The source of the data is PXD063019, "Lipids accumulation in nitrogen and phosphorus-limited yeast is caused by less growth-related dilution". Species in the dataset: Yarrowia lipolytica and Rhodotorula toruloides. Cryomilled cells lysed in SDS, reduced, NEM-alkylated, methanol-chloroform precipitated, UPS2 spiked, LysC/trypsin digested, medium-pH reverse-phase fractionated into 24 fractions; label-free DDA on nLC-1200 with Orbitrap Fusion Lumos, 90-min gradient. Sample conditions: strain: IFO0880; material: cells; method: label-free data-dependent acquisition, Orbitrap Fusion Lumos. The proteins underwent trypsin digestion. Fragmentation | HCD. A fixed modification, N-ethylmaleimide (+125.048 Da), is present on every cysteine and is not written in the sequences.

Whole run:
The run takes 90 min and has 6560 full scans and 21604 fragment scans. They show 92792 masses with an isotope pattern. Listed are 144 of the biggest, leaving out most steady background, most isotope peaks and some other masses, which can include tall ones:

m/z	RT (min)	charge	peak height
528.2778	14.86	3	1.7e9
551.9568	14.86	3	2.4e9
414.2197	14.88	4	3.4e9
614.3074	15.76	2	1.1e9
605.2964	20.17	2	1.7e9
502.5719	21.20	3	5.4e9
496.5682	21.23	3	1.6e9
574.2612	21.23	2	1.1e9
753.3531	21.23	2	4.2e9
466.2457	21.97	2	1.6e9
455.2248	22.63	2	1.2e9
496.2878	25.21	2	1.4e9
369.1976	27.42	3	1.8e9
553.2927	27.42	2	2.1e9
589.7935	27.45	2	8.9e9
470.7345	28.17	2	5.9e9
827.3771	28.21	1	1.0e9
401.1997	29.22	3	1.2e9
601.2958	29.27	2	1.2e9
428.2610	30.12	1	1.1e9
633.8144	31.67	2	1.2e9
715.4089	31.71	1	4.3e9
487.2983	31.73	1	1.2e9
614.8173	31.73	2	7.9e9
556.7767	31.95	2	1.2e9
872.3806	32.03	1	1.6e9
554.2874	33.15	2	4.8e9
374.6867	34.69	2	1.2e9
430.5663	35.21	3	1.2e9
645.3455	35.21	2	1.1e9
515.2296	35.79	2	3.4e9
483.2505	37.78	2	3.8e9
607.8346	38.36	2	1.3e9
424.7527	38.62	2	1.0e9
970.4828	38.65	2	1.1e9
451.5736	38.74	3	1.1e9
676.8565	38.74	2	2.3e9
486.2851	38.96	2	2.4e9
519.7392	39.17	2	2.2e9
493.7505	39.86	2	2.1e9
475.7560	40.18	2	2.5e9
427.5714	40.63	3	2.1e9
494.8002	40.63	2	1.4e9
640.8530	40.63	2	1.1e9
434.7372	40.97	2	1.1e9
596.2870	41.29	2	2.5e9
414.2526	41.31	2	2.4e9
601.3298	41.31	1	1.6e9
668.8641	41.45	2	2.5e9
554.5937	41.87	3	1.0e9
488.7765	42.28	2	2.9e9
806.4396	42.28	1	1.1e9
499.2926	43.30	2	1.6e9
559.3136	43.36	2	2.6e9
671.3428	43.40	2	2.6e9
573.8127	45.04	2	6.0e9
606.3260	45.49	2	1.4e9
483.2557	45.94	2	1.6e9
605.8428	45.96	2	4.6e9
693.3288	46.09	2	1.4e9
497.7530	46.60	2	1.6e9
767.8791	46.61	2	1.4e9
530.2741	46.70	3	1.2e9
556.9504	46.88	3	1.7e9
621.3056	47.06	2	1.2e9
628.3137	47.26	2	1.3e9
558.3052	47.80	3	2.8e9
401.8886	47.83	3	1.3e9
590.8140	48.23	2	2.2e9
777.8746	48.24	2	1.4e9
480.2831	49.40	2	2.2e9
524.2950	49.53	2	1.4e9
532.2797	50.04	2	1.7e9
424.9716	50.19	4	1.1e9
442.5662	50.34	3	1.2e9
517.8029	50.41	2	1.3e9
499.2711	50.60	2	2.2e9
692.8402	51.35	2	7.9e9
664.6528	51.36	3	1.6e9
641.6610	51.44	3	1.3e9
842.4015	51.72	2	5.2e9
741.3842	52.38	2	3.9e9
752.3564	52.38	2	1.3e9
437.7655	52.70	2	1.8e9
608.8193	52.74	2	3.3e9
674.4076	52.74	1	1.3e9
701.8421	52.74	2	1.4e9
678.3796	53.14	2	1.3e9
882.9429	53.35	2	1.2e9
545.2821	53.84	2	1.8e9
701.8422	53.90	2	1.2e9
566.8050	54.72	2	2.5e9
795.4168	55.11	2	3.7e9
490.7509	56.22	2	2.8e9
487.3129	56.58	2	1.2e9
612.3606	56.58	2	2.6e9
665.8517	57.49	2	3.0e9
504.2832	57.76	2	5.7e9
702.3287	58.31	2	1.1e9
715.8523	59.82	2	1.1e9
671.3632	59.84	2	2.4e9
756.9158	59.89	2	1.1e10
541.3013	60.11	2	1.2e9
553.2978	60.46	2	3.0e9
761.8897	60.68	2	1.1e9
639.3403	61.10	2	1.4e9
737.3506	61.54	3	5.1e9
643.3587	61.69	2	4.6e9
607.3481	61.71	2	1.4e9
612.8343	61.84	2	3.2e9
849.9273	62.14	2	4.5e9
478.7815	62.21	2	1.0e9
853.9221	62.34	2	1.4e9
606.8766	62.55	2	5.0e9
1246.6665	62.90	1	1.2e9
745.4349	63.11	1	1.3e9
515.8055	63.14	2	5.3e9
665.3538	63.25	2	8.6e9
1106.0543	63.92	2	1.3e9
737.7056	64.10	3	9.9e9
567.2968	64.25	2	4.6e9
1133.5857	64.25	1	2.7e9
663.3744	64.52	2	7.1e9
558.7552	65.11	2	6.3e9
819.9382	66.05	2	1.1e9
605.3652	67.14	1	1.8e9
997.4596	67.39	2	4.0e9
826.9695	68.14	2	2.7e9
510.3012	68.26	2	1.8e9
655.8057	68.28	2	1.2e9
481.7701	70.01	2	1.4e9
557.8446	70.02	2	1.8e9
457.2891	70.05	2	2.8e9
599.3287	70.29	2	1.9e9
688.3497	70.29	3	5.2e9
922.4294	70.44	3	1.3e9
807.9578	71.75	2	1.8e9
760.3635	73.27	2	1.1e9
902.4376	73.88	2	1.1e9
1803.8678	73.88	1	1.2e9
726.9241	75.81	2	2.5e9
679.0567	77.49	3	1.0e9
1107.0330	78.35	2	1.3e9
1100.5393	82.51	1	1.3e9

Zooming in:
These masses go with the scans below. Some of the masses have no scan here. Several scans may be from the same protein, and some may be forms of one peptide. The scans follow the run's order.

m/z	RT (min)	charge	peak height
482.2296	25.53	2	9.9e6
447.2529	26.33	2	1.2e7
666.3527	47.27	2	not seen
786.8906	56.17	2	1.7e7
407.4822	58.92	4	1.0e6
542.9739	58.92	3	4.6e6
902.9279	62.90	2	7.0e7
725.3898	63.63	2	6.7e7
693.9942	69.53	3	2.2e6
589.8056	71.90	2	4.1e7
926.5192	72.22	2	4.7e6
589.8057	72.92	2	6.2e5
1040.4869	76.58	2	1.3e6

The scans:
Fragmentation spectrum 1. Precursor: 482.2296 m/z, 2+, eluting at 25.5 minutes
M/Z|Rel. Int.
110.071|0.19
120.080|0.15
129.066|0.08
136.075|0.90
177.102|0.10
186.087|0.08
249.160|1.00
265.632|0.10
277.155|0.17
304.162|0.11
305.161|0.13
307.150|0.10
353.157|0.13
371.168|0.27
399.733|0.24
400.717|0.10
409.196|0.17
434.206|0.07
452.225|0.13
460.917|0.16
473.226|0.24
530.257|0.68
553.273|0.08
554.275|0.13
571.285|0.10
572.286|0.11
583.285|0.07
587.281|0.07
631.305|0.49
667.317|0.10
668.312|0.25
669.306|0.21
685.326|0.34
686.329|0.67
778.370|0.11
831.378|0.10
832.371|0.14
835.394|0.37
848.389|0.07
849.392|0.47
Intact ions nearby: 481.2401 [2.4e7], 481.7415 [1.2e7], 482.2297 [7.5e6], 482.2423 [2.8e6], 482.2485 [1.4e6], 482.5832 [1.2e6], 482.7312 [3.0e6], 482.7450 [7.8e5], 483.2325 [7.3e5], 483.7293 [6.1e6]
Interpreted peaks:
120.080: imm(F)
129.066: b2
186.087: b3
265.632: y4(2+)
304.162: y2
307.150: y5-H2O(2+)
409.196: y7-H2O(2+)
434.206: b5
473.226: precursor-H2O(2+)
530.257: y4
631.305: y5
778.370: y6
835.394: y7
Assignment: GAGFTPEER [99%]
From: Malic enzyme (FGENESH: predicted gene_5.140, A0A0K3CAF6)

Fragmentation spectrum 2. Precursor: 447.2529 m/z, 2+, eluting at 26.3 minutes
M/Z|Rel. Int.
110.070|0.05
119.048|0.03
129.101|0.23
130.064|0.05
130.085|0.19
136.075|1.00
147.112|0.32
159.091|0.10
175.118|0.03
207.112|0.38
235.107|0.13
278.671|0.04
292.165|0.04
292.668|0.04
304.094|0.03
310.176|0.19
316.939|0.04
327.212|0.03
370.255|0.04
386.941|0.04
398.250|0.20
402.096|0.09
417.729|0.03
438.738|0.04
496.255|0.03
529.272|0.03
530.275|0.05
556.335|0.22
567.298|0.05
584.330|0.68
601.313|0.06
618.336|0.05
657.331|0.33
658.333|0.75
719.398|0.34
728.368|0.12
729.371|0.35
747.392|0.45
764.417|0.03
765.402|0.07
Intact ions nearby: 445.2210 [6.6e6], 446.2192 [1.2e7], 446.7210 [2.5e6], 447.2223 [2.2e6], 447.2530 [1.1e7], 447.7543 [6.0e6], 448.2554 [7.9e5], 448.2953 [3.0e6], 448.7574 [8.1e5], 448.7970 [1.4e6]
Interpreted peaks:
129.101: y1-H2O
130.085: y1-NH3
136.075: imm(Y)
147.112: y1
159.091: imm(W)
292.165: y2-H2O
292.668: b5(2+)
310.176: y2
327.212: b3
370.255: a4
398.250: b4
438.738: precursor-NH3(2+)
496.255: y3
556.335: a5
584.330: b5
719.398: a6
747.392: b6
Assignment: RAVAWYK [95%]
From: BY PROTMAP: gi|472581495|gb|EMS19229.1| C-3 sterol dehydrogenase [Rhodosporidium toruloides NP11] gi|647397053|emb|CDR39821.1| RHTO0S04e10154g1_1 [Rhodosporidium toruloides] (FGENESH: predicted gene_1.414, A0A0K3C6T5)

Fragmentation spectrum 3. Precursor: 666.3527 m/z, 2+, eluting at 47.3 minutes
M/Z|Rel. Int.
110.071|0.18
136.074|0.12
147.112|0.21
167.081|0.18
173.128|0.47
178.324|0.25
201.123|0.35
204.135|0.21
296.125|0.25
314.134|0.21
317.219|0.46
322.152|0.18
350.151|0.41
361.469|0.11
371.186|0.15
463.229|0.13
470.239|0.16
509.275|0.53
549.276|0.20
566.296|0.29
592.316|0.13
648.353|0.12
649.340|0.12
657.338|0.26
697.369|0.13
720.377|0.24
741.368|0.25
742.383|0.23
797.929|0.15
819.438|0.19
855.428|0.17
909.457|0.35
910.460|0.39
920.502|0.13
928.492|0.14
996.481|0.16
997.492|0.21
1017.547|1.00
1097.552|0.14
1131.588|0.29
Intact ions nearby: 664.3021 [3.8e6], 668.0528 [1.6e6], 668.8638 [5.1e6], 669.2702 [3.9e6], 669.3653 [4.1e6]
Interpreted peaks:
147.112: y1
173.128: a2
201.123: b2
509.275: y9(2+)
566.296: y10(2+)
592.316: y5
657.338: precursor-H2O(2+)
720.377: y6
819.438: y7
920.502: y8
1017.547: y9
1131.588: y10
Assignment: SLNPTVQSNMLK [98%]
From: Putative hydrolase (FGENESH: predicted gene_1.239, A0A0K3C6A4)

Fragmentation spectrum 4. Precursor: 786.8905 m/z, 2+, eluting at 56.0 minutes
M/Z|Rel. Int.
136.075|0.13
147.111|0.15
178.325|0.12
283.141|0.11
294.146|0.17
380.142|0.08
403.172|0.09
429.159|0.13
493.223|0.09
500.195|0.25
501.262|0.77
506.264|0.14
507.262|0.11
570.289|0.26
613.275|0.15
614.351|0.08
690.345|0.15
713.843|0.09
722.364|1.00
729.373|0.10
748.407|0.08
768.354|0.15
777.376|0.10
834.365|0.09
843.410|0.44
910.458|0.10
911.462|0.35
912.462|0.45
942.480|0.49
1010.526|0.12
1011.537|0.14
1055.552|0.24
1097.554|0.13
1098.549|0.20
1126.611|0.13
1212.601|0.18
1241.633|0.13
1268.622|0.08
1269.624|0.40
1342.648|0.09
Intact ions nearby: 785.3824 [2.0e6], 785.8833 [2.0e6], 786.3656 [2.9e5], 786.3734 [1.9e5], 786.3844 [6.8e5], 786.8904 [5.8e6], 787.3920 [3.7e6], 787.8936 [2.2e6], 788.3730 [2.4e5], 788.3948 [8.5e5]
Interpreted peaks:
147.111: y1
429.159: b4-H2O
500.195: b5-H2O
501.262: y5
613.275: b6-H2O
614.351: y6
713.843: y14-NH3(2+)
722.364: y14(2+)
729.373: y7
843.410: y8
942.480: y9
1055.552: y10
1126.611: y11
1241.633: y12
1342.648: y13
Assignment: ETTDALVNDIPGAEK [99%]
From: Putative hydrolase (FGENESH: predicted gene_1.239, A0A0K3C6A4)

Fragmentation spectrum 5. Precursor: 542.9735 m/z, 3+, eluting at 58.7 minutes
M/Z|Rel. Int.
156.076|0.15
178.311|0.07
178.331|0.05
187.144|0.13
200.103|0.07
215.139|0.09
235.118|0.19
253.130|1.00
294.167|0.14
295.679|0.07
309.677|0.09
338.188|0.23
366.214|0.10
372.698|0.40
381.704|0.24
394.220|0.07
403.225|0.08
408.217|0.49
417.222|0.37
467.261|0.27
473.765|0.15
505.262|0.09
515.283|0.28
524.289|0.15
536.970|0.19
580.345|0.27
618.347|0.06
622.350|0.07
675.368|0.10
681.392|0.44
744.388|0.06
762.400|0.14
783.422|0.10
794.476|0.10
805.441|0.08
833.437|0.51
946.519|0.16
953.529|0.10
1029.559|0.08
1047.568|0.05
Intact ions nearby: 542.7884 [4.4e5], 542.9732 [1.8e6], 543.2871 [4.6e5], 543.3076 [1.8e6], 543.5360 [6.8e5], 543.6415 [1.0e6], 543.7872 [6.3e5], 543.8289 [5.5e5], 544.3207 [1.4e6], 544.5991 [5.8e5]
Interpreted peaks:
156.076: y1
187.144: LT-CO internal
215.139: LT internal
235.118: y2-H2O
253.130: y2
294.167: b2
309.677: b5(2+)
338.188: b6(2+)
366.214: y3
372.698: b7-H2O(2+)
381.704: b7(2+)
408.217: b8-H2O(2+)
417.222: b8(2+)
467.261: y4
473.765: b9(2+)
505.262: b4
515.283: b10-H2O(2+)
524.289: b10(2+)
536.970: precursor-H2O(3+)
580.345: y5
618.347: b5
622.350: b12-H2O(2+)
675.368: b6
681.392: y6
744.388: b7-H2O
762.400: b7
794.476: y7
805.441: a8
833.437: b8
946.519: b9
1029.559: b10-H2O
1047.568: b10
Assignment: RHPNLGSALTITLPH [99%]
From: Peptidase family M1-domain containing protein (AAT19DRAFT_11011, A0A2S9ZYN5)

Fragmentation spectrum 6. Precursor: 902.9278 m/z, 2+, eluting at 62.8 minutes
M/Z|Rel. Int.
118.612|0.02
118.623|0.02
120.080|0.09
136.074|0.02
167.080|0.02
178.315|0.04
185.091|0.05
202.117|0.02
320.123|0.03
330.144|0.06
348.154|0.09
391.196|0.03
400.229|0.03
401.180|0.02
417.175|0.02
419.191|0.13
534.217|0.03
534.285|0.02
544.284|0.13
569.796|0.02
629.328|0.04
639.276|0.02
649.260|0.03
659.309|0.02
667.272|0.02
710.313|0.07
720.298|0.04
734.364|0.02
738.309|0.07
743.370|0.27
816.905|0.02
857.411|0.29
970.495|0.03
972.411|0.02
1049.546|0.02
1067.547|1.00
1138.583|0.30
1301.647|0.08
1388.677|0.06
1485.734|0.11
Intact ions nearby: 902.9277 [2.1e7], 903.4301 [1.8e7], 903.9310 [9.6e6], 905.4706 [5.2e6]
Interpreted peaks:
120.080: imm(F)
136.074: imm(Y)
167.080: PS-H2O internal
185.091: PS internal
320.123: b3
330.144: PSY-H2O internal
348.154: PSY internal
400.229: y3
417.175: b4
419.191: PSYA internal
544.284: y5
569.796: y11(2+)
629.328: PSYAPL internal
639.276: a6
649.260: b6-H2O
659.309: y6
667.272: b6
710.313: a7
720.298: b7-H2O
734.364: y14-H2O(2+)
738.309: b7
743.370: y14(2+)
816.905: y15(2+)
857.411: y8
970.495: y9
1049.546: y10-H2O
1067.547: y10
1138.583: y11
1301.647: y12
1388.677: y13
1485.734: y14
Assignment: DGFPSYAPLPTDGSPQR [99%]
From: Uncharacterized protein (FGENESH: predicted gene_2.660, A0A0K3CAR1)

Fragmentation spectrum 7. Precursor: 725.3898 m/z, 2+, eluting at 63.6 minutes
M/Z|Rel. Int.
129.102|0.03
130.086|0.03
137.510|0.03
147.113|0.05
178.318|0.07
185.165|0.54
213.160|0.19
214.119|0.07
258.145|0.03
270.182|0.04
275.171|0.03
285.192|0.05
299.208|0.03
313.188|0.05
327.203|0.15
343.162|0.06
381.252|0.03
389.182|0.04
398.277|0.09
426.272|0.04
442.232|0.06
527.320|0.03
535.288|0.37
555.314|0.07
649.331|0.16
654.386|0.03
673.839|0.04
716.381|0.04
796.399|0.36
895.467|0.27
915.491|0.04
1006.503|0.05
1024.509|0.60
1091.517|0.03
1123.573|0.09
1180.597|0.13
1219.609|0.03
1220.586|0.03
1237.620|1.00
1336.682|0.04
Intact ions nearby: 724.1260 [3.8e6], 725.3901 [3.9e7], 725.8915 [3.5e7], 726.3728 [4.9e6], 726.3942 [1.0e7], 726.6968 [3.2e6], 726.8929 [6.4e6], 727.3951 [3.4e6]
Interpreted peaks:
129.102: y1-H2O
130.086: y1-NH3
147.113: y1
185.165: a2
213.160: b2
214.119: VGG internal
258.145: y2-NH3
270.182: b3
275.171: y2
299.208: a4
313.188: VGGV internal
327.203: b4
343.162: GGVE internal
389.182: PYQ internal
398.277: a5
426.272: b5
527.320: a6
535.288: y4
555.314: b6
649.331: y5
654.386: b7
716.381: precursor-H2O(2+)
796.399: y6
895.467: y7
915.491: b9
1006.503: y8-H2O
1024.509: y8
1123.573: y9
1180.597: y10
1219.609: y11-H2O
1220.586: y11-NH3
1237.620: y11
1336.682: y12
Assignment: LVGGVEVFNPYQK [99%]
From: Peptidase family M1-domain containing protein (AAT19DRAFT_11011, A0A2S9ZYN5)

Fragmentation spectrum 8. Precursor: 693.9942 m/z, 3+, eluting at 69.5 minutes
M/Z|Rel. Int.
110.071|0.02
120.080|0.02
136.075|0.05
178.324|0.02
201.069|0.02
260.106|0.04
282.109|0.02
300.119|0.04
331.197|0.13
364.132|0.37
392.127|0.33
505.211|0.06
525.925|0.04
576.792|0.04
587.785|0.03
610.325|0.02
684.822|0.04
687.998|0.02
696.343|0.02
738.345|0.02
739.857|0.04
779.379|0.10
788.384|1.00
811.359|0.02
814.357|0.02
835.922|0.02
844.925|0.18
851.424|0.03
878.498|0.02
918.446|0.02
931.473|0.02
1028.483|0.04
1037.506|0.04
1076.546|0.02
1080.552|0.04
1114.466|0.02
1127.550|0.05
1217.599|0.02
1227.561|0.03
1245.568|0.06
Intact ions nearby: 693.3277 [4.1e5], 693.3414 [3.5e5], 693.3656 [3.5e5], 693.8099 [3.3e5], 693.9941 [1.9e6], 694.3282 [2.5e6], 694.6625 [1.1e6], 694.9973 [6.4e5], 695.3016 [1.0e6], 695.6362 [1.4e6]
Interpreted peaks:
110.071: imm(H)
120.080: imm(F)
136.075: imm(Y)
201.069: a1
331.197: y3
364.132: a2
392.127: b2
505.211: b3
525.925: y15(3+)
687.998: precursor-H2O(3+)
696.343: y13(2+)
739.857: y14(2+)
779.379: y15-H2O(2+)
788.384: y15(2+)
835.922: y16-H2O(2+)
844.925: y16(2+)
878.498: y8
1080.552: y10
Assignment: CYIPSSSHSDLSFSLPSK [90%]
From: Peptidase family M1-domain containing protein (AAT19DRAFT_11011, A0A2S9ZYN5)

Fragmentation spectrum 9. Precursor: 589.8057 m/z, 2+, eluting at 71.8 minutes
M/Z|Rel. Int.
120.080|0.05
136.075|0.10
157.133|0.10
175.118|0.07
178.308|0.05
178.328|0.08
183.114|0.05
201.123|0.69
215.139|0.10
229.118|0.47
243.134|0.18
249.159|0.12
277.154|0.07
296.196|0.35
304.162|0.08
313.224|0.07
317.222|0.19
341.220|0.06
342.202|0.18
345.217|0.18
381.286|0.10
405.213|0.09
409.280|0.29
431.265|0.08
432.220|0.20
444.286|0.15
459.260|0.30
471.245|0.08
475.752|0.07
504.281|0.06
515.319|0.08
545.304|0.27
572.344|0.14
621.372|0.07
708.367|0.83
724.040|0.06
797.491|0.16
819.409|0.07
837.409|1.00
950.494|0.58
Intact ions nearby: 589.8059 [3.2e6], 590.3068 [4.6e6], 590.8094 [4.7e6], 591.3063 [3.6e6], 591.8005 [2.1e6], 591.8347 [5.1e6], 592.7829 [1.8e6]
Interpreted peaks:
136.075: imm(Y)
175.118: y1
201.123: a2
215.139: LE-CO internal
229.118: b2
243.134: LE internal
249.159: YI-CO internal
277.154: YI internal
304.162: y2
342.202: b3
405.213: YIQ internal
432.220: y3
471.245: b4
475.752: y7(2+)
545.304: y4
708.367: y5
837.409: y6
950.494: y7
Assignment: DLLEYIQER [99%]
From: Structural maintenance of chromosomes protein (AAT19DRAFT_14182, A0A2T0AAX7)

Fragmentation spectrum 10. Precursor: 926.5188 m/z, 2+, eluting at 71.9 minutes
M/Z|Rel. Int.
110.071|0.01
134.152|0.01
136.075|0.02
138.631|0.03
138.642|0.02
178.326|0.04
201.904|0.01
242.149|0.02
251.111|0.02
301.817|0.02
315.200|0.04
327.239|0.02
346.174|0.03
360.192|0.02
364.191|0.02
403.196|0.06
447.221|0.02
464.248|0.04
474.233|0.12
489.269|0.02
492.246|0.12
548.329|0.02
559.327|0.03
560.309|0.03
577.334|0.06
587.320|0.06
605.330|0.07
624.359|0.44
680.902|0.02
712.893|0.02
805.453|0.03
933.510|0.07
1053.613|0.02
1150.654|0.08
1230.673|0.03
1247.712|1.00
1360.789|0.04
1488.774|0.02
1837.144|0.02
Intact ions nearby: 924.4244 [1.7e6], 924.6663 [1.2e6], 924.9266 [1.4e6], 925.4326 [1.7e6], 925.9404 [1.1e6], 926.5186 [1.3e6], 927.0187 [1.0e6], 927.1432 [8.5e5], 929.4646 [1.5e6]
Interpreted peaks:
136.075: imm(Y)
242.149: LGA internal
315.200: y3
346.174: b3-H2O
364.191: b3
403.196: b4-H2O
464.248: a5
474.233: b5-H2O
492.246: b5
577.334: a6
587.320: b6-H2O
605.330: b6
624.359: y12(2+)
680.902: y13(2+)
1053.613: y10
1150.654: y11
1230.673: y12-NH3
1247.712: y12
1360.789: y13
Assignment: SYLGALPPGNLVQVQPAK [90%]
From: FGENESH: predicted gene_12.163 protein (FGENESH: predicted gene_12.163, A0A0K3CN73)

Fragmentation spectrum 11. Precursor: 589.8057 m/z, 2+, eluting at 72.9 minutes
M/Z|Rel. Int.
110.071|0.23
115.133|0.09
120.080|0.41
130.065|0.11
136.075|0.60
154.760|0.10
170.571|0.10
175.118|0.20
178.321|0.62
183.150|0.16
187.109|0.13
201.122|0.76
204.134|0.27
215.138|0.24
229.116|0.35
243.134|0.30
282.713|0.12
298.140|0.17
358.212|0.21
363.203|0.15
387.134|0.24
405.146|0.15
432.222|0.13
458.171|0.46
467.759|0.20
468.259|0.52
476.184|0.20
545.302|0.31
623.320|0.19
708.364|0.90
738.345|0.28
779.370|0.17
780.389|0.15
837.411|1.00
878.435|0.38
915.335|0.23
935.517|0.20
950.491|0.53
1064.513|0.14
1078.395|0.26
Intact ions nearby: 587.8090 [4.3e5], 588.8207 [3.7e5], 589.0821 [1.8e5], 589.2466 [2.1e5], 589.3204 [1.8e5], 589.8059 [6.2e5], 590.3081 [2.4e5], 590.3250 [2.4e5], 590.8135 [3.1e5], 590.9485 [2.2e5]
The same precursor as scan 9. The peaks in common include scan 9's b2, y1, y3, y4, y5, y6 and y7.
Interpreted peaks:
136.075: imm(Y)
175.118: y1
201.122: a2
229.116: b2
432.222: y3
545.302: y4
708.364: y5
837.411: y6
950.491: y7
Assignment: DLLEYIQER [99%]
From: Structural maintenance of chromosomes protein (AAT19DRAFT_14182, A0A2T0AAX7)

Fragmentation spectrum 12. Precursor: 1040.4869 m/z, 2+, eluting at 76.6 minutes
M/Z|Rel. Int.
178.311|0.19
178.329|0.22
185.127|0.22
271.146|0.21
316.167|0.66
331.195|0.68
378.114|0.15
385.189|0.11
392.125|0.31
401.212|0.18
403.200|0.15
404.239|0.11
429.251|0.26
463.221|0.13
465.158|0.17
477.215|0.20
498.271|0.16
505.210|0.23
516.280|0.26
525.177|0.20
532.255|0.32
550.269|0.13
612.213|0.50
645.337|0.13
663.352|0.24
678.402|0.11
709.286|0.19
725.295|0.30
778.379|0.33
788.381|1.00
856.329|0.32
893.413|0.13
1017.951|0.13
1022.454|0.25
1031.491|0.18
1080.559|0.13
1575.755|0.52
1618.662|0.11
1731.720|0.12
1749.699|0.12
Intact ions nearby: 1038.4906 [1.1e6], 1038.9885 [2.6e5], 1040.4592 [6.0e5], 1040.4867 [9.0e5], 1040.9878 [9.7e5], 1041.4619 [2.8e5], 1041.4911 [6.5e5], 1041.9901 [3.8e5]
Same neutral mass as scan 8, at another charge, but 7 min later. Recurring here: that scan's b2, b3, y3, y10 and y15(2+).
Interpreted peaks:
331.195: y3
392.125: b2
477.215: a3
505.210: b3
788.381: y15(2+)
1080.559: y10
1575.755: y15
1618.662: b14-H2O
Assignment: CYIPSSSHSDLSFSLPSK [60%]; or something else [40%]
From: Peptidase family M1-domain containing protein (AAT19DRAFT_11011, A0A2S9ZYN5), if the peptide is right

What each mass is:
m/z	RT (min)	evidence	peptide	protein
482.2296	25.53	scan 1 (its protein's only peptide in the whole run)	GAGFTPEER	Malic enzyme (A0A0K3CAF6) (rests on one peptide)
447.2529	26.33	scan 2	RAVAWYK	BY PROTMAP: gi|472581495|gb|EMS19229.1| C-3 sterol dehydrogenase [Rhodosporidium toruloides NP11] gi|647397053|emb|CDR39821.1| RHTO0S04e10154g1_1 [Rhodosporidium toruloides] (A0A0K3C6T5)
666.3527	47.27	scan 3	SLNPTVQSNMLK	Putative hydrolase (A0A0K3C6A4)
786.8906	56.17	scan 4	ETTDALVNDIPGAEK	Putative hydrolase (A0A0K3C6A4)
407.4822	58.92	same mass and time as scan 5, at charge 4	RHPNLGSALTITLPH	Peptidase family M1-domain containing protein (A0A2S9ZYN5)
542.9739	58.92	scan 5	RHPNLGSALTITLPH	Peptidase family M1-domain containing protein (A0A2S9ZYN5)
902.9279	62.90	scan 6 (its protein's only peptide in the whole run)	DGFPSYAPLPTDGSPQR	Uncharacterized protein (A0A0K3CAR1) (rests on one peptide)
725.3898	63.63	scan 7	LVGGVEVFNPYQK	Peptidase family M1-domain containing protein (A0A2S9ZYN5)
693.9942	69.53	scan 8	CYIPSSSHSDLSFSLPSK	Peptidase family M1-domain containing protein (A0A2S9ZYN5)
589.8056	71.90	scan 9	DLLEYIQER	Structural maintenance of chromosomes protein (A0A2T0AAX7)
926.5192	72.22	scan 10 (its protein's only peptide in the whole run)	SYLGALPPGNLVQVQPAK	FGENESH: predicted gene_12.163 protein (A0A0K3CN73) (rests on one peptide)
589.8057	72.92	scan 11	DLLEYIQER	Structural maintenance of chromosomes protein (A0A2T0AAX7)
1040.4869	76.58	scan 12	CYIPSSSHSDLSFSLPSK (uncertain)	Peptidase family M1-domain containing protein (A0A2S9ZYN5), if the peptide is right

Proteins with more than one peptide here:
- Scans 3 and 4: 2 peptides of Putative hydrolase (FGENESH: predicted gene_1.239, A0A0K3C6A4). These scans cover residues 144-155 and 240-254 of its 284 residues.
- Scans 5, 7 and 8: 3 peptides of Peptidase family M1-domain containing protein (AAT19DRAFT_11011, A0A2S9ZYN5). These scans cover residues 67-99 and 409-421 of its 636 residues. Scan 12 may belong here too.